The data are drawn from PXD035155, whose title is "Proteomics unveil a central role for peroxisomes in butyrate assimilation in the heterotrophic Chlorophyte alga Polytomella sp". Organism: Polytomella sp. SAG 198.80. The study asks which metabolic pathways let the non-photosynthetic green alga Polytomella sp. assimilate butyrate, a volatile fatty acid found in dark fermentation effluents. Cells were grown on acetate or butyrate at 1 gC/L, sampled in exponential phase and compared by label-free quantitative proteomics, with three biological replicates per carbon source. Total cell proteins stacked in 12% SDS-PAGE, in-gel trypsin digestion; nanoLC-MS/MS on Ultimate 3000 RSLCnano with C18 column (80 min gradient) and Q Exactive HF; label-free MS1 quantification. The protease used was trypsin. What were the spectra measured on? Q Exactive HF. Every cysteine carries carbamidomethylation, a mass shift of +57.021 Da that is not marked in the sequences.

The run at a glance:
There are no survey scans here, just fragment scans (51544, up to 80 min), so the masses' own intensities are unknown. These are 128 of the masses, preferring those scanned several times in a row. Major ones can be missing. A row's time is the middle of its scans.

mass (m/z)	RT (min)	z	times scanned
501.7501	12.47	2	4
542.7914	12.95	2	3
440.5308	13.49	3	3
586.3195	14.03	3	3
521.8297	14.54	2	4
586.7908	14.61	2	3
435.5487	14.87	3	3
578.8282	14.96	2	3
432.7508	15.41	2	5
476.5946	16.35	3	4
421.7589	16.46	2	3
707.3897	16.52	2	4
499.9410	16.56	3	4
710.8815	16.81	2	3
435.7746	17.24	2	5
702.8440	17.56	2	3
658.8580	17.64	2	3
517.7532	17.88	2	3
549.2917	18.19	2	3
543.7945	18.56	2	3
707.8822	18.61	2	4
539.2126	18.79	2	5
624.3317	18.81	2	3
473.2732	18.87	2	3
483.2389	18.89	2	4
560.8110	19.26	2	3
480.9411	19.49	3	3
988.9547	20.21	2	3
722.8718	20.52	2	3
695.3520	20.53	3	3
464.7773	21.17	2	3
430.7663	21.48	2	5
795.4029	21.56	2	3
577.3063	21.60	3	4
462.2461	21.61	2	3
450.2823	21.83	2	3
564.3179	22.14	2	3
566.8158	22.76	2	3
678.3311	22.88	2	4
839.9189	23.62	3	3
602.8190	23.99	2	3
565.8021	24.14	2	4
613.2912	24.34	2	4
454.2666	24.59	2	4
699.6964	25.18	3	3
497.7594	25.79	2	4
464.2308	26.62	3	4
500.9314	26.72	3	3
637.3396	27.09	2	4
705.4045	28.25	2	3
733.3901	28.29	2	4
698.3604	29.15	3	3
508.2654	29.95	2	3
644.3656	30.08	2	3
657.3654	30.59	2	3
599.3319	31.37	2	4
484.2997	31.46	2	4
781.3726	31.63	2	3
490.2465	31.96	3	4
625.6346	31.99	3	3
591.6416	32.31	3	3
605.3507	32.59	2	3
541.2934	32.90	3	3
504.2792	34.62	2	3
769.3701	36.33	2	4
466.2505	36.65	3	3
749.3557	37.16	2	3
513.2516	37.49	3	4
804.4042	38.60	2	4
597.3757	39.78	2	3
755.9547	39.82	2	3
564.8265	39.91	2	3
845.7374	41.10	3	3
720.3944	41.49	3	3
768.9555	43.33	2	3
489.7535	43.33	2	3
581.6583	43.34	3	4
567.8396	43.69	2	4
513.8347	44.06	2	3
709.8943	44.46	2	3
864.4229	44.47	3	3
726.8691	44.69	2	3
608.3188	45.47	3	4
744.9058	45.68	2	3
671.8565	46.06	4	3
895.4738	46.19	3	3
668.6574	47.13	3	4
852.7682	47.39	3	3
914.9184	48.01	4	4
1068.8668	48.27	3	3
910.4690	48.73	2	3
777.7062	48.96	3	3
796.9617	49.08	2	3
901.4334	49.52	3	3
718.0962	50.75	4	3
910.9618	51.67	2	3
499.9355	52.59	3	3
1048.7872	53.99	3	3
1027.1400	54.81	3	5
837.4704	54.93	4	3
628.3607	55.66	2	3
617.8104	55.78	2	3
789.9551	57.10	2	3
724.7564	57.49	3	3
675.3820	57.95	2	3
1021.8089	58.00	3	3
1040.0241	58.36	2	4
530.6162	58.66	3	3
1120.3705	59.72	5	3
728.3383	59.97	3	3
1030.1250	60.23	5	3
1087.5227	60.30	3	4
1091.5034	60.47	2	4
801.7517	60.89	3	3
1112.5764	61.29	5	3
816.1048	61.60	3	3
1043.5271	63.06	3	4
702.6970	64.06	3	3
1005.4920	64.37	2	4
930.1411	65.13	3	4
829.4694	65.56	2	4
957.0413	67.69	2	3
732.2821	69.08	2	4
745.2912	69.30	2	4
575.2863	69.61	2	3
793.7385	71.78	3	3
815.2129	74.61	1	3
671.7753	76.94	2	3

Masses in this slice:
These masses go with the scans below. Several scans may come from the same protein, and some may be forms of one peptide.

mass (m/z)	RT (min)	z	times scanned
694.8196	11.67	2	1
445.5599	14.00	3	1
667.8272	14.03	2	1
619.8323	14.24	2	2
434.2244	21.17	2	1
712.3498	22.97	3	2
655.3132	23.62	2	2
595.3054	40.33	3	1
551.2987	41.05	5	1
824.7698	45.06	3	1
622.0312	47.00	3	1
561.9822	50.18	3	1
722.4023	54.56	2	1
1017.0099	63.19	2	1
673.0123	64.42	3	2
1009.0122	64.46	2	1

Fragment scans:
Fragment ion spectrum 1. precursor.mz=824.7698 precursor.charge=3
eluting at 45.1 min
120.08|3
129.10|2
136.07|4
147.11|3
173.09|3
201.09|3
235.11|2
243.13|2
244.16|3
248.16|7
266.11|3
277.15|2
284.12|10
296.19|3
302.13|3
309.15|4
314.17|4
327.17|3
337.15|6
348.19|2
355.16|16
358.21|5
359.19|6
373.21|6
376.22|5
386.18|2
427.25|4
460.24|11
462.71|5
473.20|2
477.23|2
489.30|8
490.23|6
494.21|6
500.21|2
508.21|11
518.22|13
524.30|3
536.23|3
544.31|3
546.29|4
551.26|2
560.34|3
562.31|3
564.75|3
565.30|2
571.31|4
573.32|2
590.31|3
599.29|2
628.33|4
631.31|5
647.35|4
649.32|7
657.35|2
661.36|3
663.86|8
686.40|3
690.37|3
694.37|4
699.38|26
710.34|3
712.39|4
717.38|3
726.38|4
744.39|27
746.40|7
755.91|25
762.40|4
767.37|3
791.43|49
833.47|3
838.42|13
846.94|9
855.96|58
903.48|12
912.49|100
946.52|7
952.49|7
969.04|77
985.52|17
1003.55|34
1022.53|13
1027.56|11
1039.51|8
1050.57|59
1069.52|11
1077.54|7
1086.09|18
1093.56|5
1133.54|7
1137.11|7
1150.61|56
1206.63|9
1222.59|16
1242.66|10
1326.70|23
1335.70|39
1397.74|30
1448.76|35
Fragment annotation: 129.10 y1-H2O, 136.07 Imm-Y, 147.11 y1, 173.09 a2, 201.09 b2, 235.11 internal AY, 243.13 internal LE, 248.16 y2, 277.15 internal YL, 284.12 b3-H2O, 302.13 b3, 314.17 internal LEA, 348.19 internal AYL, 355.16 b4-H2O, 358.21 y3-H2O, 359.19 y3-NH3, 376.22 y3, 427.25 internal LLEA, 489.30 y4, 518.22 b5-H2O, 536.23 b5, 560.34 y5, 562.31 y10-H2O 2+, 571.31 y10 2+, 628.33 y11 2+, 631.31 b6-H2O, 649.32 b6, 663.86 y12 2+, 690.37 y13-H2O 2+, 699.38 y13 2+, 744.39 b14 2+, 755.91 y14 2+, 762.40 b7, 791.43 y15 2+, 846.94 y16-H2O 2+, 855.96 y16 2+, 903.48 y17-H2O 2+, 912.49 y17 2+, 969.04 y18 2+, 985.52 y9, 1050.57 y19 2+, 1086.09 y20 2+, 1326.70 y12, 1397.74 y13
Peptide call: EATAYLLEALAANRPEQAALQTK 99%
Protein: Clathrin heavy chain (PPAR00522_LOCUS12783, A0A7S0V4E8, Polytomella parva)

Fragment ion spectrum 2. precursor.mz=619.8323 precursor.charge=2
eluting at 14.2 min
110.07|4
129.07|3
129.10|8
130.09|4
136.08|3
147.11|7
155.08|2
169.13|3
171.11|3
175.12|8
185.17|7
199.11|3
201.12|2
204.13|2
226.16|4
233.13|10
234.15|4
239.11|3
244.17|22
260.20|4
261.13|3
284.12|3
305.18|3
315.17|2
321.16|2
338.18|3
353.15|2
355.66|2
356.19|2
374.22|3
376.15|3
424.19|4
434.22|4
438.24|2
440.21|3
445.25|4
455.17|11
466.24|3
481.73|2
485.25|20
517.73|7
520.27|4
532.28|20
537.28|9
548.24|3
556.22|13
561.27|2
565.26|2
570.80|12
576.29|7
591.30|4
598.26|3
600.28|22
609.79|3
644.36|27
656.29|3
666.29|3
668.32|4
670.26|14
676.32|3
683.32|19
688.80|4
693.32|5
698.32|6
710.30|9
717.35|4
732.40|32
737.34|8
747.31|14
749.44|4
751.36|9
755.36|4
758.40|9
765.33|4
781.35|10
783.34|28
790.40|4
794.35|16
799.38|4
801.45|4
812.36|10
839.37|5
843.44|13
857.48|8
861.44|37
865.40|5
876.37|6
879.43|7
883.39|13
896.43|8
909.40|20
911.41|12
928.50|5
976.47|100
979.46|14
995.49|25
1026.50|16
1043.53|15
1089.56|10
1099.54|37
Fragment annotation: 110.07 Imm-H, 129.10 y1-H2O, 130.09 y1-NH3, 147.11 y1, 185.17 a2, 226.16 y2-H2O, 244.17 y2, 561.27 y5, 698.32 y6, 732.40 b7-NH3, 749.44 b7, 781.35 y7-H2O, 799.38 y7, 995.49 b9, 1026.50 y9
Peptide call: VIINTHAMDPK 99%
Protein: Clathrin heavy chain (PPAR00522_LOCUS12783, A0A7S0V4E8, Polytomella parva)

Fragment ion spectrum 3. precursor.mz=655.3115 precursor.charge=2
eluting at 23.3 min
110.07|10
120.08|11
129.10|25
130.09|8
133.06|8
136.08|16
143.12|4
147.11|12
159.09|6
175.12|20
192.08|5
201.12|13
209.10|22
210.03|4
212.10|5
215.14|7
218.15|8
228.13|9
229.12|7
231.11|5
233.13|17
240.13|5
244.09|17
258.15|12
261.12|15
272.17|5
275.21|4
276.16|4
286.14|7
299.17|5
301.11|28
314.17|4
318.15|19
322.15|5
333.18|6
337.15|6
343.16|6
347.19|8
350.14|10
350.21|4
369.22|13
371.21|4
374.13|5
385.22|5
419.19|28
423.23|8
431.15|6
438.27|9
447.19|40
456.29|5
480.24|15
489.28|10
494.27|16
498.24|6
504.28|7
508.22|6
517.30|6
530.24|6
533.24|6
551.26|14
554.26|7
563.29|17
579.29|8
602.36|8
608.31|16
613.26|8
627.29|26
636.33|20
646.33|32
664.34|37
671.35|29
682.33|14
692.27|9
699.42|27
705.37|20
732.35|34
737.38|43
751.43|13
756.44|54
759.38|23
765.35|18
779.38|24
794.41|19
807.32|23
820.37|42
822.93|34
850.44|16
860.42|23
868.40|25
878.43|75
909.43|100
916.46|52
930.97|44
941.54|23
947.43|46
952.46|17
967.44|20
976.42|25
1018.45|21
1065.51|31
Fragment annotation: 120.08 Imm-F, 129.10 y1-H2O, 130.09 y1-NH3, 147.11 y1, 201.12 a2, 229.12 b2, 258.15 y2-H2O, 276.16 y2, 343.16 b3, 347.19 y3, 517.30 y5, 705.37 y7, 820.37 y8, 967.44 y9
Peptide call: LDNFDGMAVAEK 90%
Protein: Clathrin heavy chain (PPAR00522_LOCUS12783, A0A7S0V4E8, Polytomella parva)

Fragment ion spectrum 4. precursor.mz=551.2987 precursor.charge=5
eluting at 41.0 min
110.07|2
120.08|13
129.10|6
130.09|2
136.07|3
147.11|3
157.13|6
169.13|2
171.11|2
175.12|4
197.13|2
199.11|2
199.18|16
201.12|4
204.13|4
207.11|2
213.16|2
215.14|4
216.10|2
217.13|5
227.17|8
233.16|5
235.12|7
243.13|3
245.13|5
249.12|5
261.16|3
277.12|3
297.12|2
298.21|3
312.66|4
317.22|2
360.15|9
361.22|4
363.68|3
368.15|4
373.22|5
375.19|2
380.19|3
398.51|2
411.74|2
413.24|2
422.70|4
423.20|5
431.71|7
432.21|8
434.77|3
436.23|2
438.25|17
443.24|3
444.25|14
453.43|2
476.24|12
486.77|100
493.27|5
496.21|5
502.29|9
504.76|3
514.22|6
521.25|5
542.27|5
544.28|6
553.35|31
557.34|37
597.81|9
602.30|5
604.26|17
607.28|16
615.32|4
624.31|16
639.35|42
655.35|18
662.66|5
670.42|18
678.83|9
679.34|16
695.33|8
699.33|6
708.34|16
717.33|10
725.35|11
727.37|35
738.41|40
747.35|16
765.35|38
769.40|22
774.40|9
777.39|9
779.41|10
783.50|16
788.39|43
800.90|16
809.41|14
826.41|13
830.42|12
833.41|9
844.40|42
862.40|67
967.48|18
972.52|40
Fragment annotation: 110.07 Imm-H, 120.08 Imm-F, 129.10 y1-H2O, 130.09 y1-NH3, 147.11 y1, 199.18 a2, 204.13 y2, 227.17 b2, 317.22 y3, 380.19 internal LEH, 436.23 internal HNAL, 438.25 y8 2+, 486.77 y9 2+, 493.27 internal LEHL, 502.29 y5, 544.28 y10 2+, 624.31 internal PFLEH, 639.35 y6, 738.41 y7, 788.39 y15 2+, 972.52 y9
Peptide call: LLTPFLEHLISEGSKDPHVHNALGK 90%
Protein: Clathrin heavy chain (PPAR00522_LOCUS12783, A0A7S0V4E8, Polytomella parva)

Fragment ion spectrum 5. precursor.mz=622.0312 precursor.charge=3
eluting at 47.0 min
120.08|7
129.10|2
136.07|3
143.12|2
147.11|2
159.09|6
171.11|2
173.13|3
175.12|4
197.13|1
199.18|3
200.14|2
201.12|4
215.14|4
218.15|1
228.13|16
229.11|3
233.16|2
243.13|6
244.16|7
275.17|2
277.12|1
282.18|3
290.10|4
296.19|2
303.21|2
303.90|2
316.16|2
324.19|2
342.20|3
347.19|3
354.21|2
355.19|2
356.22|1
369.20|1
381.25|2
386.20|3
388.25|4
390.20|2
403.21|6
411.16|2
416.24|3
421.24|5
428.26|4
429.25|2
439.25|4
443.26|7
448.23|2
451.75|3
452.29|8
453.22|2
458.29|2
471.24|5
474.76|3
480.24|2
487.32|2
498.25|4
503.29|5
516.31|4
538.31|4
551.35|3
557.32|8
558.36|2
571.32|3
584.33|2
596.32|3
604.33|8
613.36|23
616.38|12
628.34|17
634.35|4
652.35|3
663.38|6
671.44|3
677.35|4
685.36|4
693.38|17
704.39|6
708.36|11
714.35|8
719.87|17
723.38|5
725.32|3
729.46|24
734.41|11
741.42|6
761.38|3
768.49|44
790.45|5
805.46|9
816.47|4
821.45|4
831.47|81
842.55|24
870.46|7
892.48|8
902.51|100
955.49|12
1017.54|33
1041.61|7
Fragment annotation: 129.10 y1-H2O, 147.11 y1, 200.14 y2-H2O, 201.12 y2-NH3, 215.14 a2, 218.15 y2, 243.13 b2, 244.16 y5 2+, 356.22 b3, 388.25 y4, 439.25 b4-H2O, 487.32 y5, 558.36 y6, 613.36 b6, 671.44 y7, 741.42 b8, 768.49 y8
Peptide call: ELLTVGGAQNLPLAVAVAK 99%
Protein: Clathrin heavy chain (PPAR00522_LOCUS12783, A0A7S0V4E8, Polytomella parva)

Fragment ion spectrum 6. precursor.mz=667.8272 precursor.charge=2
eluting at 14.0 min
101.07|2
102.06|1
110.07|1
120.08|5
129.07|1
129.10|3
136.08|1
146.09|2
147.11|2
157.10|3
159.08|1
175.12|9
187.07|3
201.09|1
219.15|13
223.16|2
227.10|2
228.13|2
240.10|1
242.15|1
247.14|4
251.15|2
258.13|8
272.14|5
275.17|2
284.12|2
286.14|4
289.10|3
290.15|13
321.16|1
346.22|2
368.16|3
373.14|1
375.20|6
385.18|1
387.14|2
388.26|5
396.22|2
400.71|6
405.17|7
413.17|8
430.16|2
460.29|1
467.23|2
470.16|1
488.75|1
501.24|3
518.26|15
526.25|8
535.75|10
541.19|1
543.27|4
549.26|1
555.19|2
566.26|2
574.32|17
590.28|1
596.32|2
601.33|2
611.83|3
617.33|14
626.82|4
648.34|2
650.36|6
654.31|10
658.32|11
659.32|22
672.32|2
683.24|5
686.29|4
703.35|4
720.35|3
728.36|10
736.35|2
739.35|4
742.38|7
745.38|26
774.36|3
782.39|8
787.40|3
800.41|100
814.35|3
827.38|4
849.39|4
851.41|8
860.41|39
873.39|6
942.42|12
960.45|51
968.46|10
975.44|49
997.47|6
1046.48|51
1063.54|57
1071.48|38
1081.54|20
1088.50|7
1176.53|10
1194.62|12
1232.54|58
Fragment annotation: 136.08 Imm-Y, 175.12 y1, 272.14 b2, 290.15 b5-NH3 2+, 321.16 y2-NH3, 596.32 b5, 659.32 prec-NH3 2+, 739.35 y6, 827.38 b7, 1063.54 y9
Peptide call: RDPNLACVAYR 80%
Protein: Clathrin heavy chain (PPAR00522_LOCUS12783, A0A7S0V4E8, Polytomella parva), if the peptide is right

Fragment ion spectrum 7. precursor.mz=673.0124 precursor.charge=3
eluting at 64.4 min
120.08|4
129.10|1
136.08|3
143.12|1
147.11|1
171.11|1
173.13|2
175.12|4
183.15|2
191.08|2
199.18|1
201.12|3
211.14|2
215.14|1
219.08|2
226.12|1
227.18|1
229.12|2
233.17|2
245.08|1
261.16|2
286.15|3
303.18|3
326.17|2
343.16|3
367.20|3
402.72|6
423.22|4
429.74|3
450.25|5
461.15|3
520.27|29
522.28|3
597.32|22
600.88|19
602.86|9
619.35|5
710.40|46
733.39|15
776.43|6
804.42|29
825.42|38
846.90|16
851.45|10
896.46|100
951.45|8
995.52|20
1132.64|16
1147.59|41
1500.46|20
Fragment annotation: 120.08 Imm-F, 143.12 internal AV-CO, 171.11 internal AV, 175.12 y1, 183.15 internal PL-CO, 191.08 a2, 201.12 internal LD-CO, 211.14 internal PL, 219.08 b2, 229.12 internal LD, 233.17 internal LF-CO, 261.16 internal LF, 286.15 y2-NH3, 303.18 y2, 326.17 internal PLD, 423.22 internal PPLD, 450.25 y3, 520.27 internal PPPLD, 597.32 y4, 619.35 internal PPPLDV, 710.40 y5, 825.42 y6, 851.45 y15 2+, 896.46 y7, 951.45 b9, 995.52 y8
Peptide call: MSPPPLDVNAVADLFFQR 99%
Protein: Clathrin heavy chain (PPAR00522_LOCUS12783, A0A7S0V4E8, Polytomella parva)

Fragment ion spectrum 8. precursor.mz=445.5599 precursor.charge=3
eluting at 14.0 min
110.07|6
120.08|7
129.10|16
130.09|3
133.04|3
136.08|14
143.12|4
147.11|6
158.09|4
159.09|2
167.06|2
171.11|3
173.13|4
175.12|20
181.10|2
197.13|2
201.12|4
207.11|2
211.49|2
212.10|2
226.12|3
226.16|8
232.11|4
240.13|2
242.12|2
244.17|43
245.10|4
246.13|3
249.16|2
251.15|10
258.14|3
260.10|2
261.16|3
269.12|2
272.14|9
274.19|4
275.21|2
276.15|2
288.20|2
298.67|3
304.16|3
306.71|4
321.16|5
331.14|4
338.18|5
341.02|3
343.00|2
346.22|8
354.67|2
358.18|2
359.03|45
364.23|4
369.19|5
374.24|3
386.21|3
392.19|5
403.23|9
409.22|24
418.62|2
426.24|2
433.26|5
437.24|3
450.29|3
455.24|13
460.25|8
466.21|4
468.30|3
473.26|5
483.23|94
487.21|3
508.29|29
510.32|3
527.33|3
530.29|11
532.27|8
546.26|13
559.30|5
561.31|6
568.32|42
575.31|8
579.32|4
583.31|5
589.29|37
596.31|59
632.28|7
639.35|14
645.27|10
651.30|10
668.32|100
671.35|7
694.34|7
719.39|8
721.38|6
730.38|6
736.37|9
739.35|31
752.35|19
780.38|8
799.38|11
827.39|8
Fragment annotation: 133.04 Imm-C(cam), 136.08 Imm-Y, 143.12 internal VA-CO, 158.09 y1-NH3, 171.11 internal VA, 175.12 y1, 212.10 internal PN, 232.11 internal CV-CO, 242.12 b4 2+, 260.10 internal CV, 272.14 b2, 298.67 b5 2+, 321.16 y2-NH3, 331.14 internal ACV, 338.18 y2, 369.19 b3, 392.19 y3-NH3, 409.22 y3, 455.24 a4, 466.21 b4-NH3, 483.23 b4, 508.29 y4, 532.27 y9 2+, 568.32 a5, 596.31 b5, 651.30 y5-NH3, 668.32 y5, 739.35 y6, 799.38 a7, 827.39 b7
Peptide call: RDPNLACVAYR 99%
Protein: Clathrin heavy chain (PPAR00522_LOCUS12783, A0A7S0V4E8, Polytomella parva)

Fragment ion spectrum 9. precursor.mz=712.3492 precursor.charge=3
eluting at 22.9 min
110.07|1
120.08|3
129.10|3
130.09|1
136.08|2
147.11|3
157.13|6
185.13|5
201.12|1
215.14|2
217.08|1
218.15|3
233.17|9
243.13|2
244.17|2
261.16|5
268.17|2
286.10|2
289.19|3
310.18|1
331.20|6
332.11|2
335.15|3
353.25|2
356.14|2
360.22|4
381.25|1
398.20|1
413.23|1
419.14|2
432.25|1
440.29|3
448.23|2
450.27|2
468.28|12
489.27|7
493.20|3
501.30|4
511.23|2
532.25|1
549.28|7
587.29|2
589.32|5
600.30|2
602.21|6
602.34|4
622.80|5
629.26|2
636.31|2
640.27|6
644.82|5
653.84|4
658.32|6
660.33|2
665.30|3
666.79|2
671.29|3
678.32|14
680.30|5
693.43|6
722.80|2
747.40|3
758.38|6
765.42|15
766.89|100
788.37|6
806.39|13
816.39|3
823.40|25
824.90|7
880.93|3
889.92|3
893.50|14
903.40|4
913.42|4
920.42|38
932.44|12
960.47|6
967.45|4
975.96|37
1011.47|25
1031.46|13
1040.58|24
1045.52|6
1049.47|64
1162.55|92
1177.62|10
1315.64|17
Fragment annotation: 110.07 Imm-H, 120.08 Imm-F, 129.10 y1-H2O, 130.09 y1-NH3, 136.08 Imm-Y, 147.11 y1, 157.13 a2, 185.13 b2, 201.12 y2-NH3, 218.15 y2, 244.17 a3, 289.19 y3, 332.11 internal SED, 356.14 internal PEE, 360.22 y4, 413.23 internal HFK, 419.14 internal SSED, 489.27 y5, 493.20 internal PEEH, 589.32 y10 2+, 602.34 y6, 640.27 internal PEEHF, 653.84 y11 2+, 747.40 y7-H2O, 758.38 y13-NH3 2+, 765.42 y7, 766.89 y13 2+, 893.50 y8, 932.44 y16 2+, 967.45 y17-NH3 2+, 975.96 y17 2+, 1011.47 y18 2+, 1040.58 y9, 1177.62 y10
Peptide call: IASSEDPEEHFKYIEAAAK 99%
Protein: Clathrin heavy chain (PPAR00522_LOCUS12783, A0A7S0V4E8, Polytomella parva)
Apparently also in the isolation window: FIIENQETICR, charge 2, m/z 711.86; its peaks: 261.16 b2, 335.15 y2, 448.23 y3, 549.28 y4, 678.32 y5, 806.39 y6, 920.42 y7, 1049.47 y8, 1162.55 y9

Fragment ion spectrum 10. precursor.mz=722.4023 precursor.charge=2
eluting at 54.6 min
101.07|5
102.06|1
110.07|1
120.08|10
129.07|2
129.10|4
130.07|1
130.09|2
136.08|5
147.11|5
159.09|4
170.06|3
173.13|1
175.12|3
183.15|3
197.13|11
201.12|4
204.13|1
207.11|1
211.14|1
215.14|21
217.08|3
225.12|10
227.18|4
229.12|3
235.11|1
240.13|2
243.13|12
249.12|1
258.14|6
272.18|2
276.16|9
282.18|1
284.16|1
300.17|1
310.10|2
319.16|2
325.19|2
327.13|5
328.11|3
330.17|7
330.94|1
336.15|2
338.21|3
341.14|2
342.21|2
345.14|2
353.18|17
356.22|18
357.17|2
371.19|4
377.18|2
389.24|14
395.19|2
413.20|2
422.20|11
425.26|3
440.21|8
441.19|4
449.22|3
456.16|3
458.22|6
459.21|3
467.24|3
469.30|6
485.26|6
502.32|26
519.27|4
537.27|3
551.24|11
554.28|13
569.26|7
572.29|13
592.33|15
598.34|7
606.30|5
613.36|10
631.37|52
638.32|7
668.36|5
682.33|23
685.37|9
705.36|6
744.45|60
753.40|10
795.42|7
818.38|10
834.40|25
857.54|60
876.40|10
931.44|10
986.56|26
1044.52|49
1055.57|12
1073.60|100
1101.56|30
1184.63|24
Fragment annotation: 101.07 Imm-Q, 102.06 a1, 129.10 y1-H2O, 130.09 y1-NH3, 147.11 y1, 215.14 a2, 217.08 internal SE, 225.12 b2-H2O, 227.18 internal LI, 243.13 b2, 258.14 y2-H2O, 276.16 y2, 327.13 internal QSE-H2O, 330.17 internal SEL, 338.21 internal ELI-H2O, 345.14 internal QSE, 353.18 b3-H2O, 356.22 internal ELI, 371.19 b3, 389.24 y3, 440.21 b4-H2O, 441.19 b4-NH3, 458.22 b4, 469.30 internal LIEL, 485.26 internal ELIE, 502.32 y4, 569.26 b5-H2O, 592.33 y10-H2O 2+, 613.36 y5-H2O, 631.37 y5, 682.33 b6-H2O, 744.45 y6, 795.42 b7-H2O, 857.54 y7, 986.56 y8, 1055.57 b9, 1073.60 y9, 1184.63 y10-NH3
Peptide call: ELQSELIELLEK 99%
Protein: Clathrin heavy chain (PPAR00522_LOCUS12783, A0A7S0V4E8, Polytomella parva)

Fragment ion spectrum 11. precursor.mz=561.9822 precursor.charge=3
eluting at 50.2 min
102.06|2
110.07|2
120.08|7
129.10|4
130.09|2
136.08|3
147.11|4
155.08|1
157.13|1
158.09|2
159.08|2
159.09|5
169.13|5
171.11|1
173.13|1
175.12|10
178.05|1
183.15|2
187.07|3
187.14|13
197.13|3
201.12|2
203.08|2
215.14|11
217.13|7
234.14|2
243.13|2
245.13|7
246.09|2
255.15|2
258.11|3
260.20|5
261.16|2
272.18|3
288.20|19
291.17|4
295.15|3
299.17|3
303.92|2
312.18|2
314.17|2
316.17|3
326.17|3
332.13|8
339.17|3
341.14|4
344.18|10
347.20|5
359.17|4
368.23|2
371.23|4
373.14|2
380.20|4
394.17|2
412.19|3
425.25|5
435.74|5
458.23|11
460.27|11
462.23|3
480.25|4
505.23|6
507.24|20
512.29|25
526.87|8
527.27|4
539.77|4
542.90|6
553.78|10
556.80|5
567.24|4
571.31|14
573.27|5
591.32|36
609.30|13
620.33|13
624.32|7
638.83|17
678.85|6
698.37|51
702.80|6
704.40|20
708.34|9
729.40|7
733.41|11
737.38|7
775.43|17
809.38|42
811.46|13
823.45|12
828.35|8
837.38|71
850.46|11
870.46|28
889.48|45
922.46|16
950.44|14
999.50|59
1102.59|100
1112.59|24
Fragment annotation: 102.06 Imm-E, 110.07 Imm-H, 120.08 Imm-F, 129.10 y1-H2O, 130.09 y1-NH3, 147.11 y1, 234.14 y2, 291.17 y3, 435.74 y8 2+, 507.24 y5, 556.80 y10 2+, 620.33 y6, 678.85 y12 2+, 729.40 y13 2+, 733.41 y7, 870.46 y8, 999.50 y9, 1112.59 y10
Peptide call: LLTPFLEHLISEGSK 99%
Protein: Clathrin heavy chain (PPAR00522_LOCUS12783, A0A7S0V4E8, Polytomella parva)
Apparently also in the isolation window: TLEINPENAIMAELK, charge 3, m/z 562.63; its peaks: 215.14 b2, 260.20 y2, 344.18 b3, 460.27 y4, 571.31 b5, 591.32 y5, 704.40 y6, 775.43 y7, 889.48 y8

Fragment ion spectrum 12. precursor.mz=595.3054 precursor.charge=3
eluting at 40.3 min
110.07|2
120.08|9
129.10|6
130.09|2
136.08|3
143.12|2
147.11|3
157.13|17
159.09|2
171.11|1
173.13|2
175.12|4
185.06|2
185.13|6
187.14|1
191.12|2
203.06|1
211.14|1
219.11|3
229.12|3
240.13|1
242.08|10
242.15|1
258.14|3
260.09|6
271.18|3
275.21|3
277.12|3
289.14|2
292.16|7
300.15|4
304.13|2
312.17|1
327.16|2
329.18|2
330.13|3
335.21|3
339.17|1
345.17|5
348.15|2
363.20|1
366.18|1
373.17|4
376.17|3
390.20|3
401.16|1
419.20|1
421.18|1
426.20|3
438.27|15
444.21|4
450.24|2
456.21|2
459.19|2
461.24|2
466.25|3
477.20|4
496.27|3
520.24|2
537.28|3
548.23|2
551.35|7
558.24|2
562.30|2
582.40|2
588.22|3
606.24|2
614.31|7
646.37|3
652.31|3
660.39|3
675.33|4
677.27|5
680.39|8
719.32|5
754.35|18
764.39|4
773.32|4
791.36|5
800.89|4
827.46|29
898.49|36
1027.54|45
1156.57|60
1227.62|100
Fragment annotation: 120.08 Imm-F, 129.10 y1-H2O, 130.09 y1-NH3, 136.08 Imm-Y, 143.12 internal GL-CO, 147.11 y1, 157.13 a2, 171.11 internal GL, 185.06 internal DS-H2O, 185.13 b2, 191.12 internal AF-CO, 203.06 internal DS, 219.11 internal AF, 229.12 internal LD, 240.13 internal SGL-H2O, 242.08 internal DSG-H2O, 242.15 internal GLA, 258.14 internal SGL, 260.09 internal DSG, 275.21 y2, 277.12 internal FE, 292.16 internal YK, 300.15 b3, 329.18 internal SGLA, 348.15 internal EAF, 373.17 internal LDSG, 390.20 internal FEI, 401.16 internal AEEA, 438.27 y3, 444.21 b5, 461.24 internal AFEI, 551.35 y4, 614.31 y10 2+, 680.39 y5, 827.46 y6, 898.49 y7, 1027.54 y8, 1156.57 y9, 1227.62 y10
Peptide call: ALDSGLAEEAFEIYKK 99%
Protein: Clathrin heavy chain (PPAR00522_LOCUS12783, A0A7S0V4E8, Polytomella parva)

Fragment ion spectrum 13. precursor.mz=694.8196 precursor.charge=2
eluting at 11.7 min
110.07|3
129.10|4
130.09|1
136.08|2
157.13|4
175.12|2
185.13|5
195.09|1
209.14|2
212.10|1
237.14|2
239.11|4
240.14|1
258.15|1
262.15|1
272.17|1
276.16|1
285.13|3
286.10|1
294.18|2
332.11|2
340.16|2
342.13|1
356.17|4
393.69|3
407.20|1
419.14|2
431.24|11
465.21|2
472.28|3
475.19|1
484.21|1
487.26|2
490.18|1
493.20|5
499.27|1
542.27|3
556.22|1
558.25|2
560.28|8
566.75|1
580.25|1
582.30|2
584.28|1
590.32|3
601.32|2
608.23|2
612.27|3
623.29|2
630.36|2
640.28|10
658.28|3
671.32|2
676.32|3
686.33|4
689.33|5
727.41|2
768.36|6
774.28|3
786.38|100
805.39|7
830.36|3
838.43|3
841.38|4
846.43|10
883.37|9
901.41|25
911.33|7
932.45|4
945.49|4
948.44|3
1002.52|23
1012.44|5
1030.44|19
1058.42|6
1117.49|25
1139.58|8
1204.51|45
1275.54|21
Against scan 9, the neutral mass is about 746.40 Da lighter. Shared peaks include scan 9's b2. Moved by the same mass, divided by the ion's charge: that scan's y9 to 294.18 (y2 here), y13 2+ to 393.69 (y6 2+ here).
Fragment annotation: 110.07 Imm-H, 129.10 y1-H2O, 130.09 y1-NH3, 157.13 a2, 185.13 b2, 285.13 internal HF, 294.18 y2, 332.11 internal SED, 393.69 y6 2+, 419.14 internal SSED, 431.24 y3, 493.20 internal PEEH, 542.27 y4-H2O, 560.28 y4, 640.28 internal PEEHF, 671.32 y5-H2O, 689.33 y5, 768.36 y6-H2O, 786.38 y6, 901.41 y7, 1012.44 y8-H2O, 1030.44 y8, 1117.49 y9, 1204.51 y10, 1275.54 y11
Peptide call: IASSEDPEEHFK 99%
Protein: Clathrin heavy chain (PPAR00522_LOCUS12783, A0A7S0V4E8, Polytomella parva)

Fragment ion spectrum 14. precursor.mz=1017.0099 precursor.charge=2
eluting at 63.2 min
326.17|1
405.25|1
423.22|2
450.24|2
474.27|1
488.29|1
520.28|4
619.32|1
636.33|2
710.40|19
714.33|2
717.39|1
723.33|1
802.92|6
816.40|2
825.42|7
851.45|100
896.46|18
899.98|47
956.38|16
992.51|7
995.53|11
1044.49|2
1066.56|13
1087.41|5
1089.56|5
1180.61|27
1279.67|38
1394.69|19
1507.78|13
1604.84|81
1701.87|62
Against scan 7, the neutral mass is about 15.99 Da heavier. Shared peaks include scan 7's y3, y5, y6, y7, y8 and y15 2+.
Fragment annotation: 326.17 internal PLD, 405.25 internal PPPL, 423.22 internal PPLD, 450.24 y3, 520.28 internal PPPLD, 710.40 y5, 802.92 y14 2+, 825.42 y6, 851.45 y15 2+, 896.46 y7, 899.98 y16 2+, 995.53 y8, 1066.56 y9, 1180.61 y10, 1279.67 y11, 1394.69 y12, 1507.78 y13, 1604.84 y14, 1701.87 y15
Peptide call: M[+15.9949]SPPPLDVNAVADLFFQR 99%
Protein: Clathrin heavy chain (PPAR00522_LOCUS12783, A0A7S0V4E8, Polytomella parva)

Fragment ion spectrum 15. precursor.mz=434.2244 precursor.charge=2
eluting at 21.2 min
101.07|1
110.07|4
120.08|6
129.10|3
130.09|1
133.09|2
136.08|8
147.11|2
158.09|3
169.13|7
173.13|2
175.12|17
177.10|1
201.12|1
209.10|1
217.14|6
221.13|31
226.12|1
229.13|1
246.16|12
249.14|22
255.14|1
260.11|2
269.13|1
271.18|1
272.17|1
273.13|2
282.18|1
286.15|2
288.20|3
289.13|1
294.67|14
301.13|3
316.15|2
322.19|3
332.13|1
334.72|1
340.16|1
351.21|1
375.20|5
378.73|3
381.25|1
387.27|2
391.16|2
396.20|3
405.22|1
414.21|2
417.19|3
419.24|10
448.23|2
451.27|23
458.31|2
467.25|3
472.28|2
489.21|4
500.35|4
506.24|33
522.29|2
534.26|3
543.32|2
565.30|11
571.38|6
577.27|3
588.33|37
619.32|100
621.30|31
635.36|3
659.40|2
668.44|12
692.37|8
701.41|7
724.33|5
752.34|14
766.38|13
Fragment annotation: 120.08 Imm-F, 158.09 y1-NH3, 175.12 y1, 221.13 a2, 229.13 y2-NH3, 246.16 y2, 332.13 internal MEA, 375.20 y3, 489.21 y4-NH3, 506.24 y4, 619.32 y5, 766.38 y6
Peptide call: TFLMEAR 99%
Protein: Clathrin heavy chain (PPAR00522_LOCUS12783, A0A7S0V4E8, Polytomella parva)

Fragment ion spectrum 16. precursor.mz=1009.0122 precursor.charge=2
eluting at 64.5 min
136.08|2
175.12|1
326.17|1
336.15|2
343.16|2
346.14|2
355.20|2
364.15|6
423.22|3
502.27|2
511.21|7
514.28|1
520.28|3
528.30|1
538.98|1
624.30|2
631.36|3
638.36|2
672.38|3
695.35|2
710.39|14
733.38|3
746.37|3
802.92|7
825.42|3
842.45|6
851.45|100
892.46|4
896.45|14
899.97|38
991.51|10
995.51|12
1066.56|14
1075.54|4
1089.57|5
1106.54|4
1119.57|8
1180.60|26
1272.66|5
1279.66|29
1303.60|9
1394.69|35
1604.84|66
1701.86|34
Same neutral mass as scan 7, at another charge and at about the same time. Recurring here: scan 7's y1, y5, y6, y7, y8 and y15 2+.
Fragment annotation: 175.12 y1, 326.17 internal PLD, 423.22 internal PPLD, 520.28 internal PPPLD, 710.39 y5, 802.92 y14 2+, 825.42 y6, 842.45 y15-H2O 2+, 851.45 y15 2+, 896.45 y7, 899.97 y16 2+, 995.51 y8, 1066.56 y9, 1180.60 y10, 1279.66 y11, 1394.69 y12, 1604.84 y14, 1701.86 y15
Peptide call: MSPPPLDVNAVADLFFQR 99%
Protein: Clathrin heavy chain (PPAR00522_LOCUS12783, A0A7S0V4E8, Polytomella parva)

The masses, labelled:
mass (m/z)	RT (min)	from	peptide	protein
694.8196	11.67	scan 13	IASSEDPEEHFK	Clathrin heavy chain (A0A7S0V4E8)
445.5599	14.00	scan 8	RDPNLACVAYR	Clathrin heavy chain (A0A7S0V4E8)
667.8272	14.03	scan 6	RDPNLACVAYR (uncertain)	Clathrin heavy chain (A0A7S0V4E8), if the peptide is right
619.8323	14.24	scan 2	VIINTHAMDPK	Clathrin heavy chain (A0A7S0V4E8)
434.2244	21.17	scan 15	TFLMEAR	Clathrin heavy chain (A0A7S0V4E8)
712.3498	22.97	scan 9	IASSEDPEEHFKYIEAAAK	Clathrin heavy chain (A0A7S0V4E8)
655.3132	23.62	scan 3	LDNFDGMAVAEK	Clathrin heavy chain (A0A7S0V4E8)
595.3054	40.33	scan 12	ALDSGLAEEAFEIYKK	Clathrin heavy chain (A0A7S0V4E8)
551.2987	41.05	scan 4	LLTPFLEHLISEGSKDPHVHNALGK	Clathrin heavy chain (A0A7S0V4E8)
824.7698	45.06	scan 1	EATAYLLEALAANRPEQAALQTK	Clathrin heavy chain (A0A7S0V4E8)
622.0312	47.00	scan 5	ELLTVGGAQNLPLAVAVAK	Clathrin heavy chain (A0A7S0V4E8)
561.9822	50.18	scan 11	LLTPFLEHLISEGSK	Clathrin heavy chain (A0A7S0V4E8)
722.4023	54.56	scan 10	ELQSELIELLEK	Clathrin heavy chain (A0A7S0V4E8)
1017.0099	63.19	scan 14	M[+15.9949]SPPPLDVNAVADLFFQR	Clathrin heavy chain (A0A7S0V4E8)
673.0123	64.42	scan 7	MSPPPLDVNAVADLFFQR	Clathrin heavy chain (A0A7S0V4E8)
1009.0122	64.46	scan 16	MSPPPLDVNAVADLFFQR	Clathrin heavy chain (A0A7S0V4E8)

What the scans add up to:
- Scans 1, 2, 3, 4, 5, 7, 8, 9, 10, 11, 12, 13, 14, 15 and 16: 13 peptides of Clathrin heavy chain (PPAR00522_LOCUS12783, A0A7S0V4E8, Polytomella parva). These scans cover residues 545-562, 567-589, 645-655, 675-693, 725-743, 767-773, 863-887, 918-928, 1005-1016 and 1053-1080 of its 1679 residues. Scan 6 may belong here too.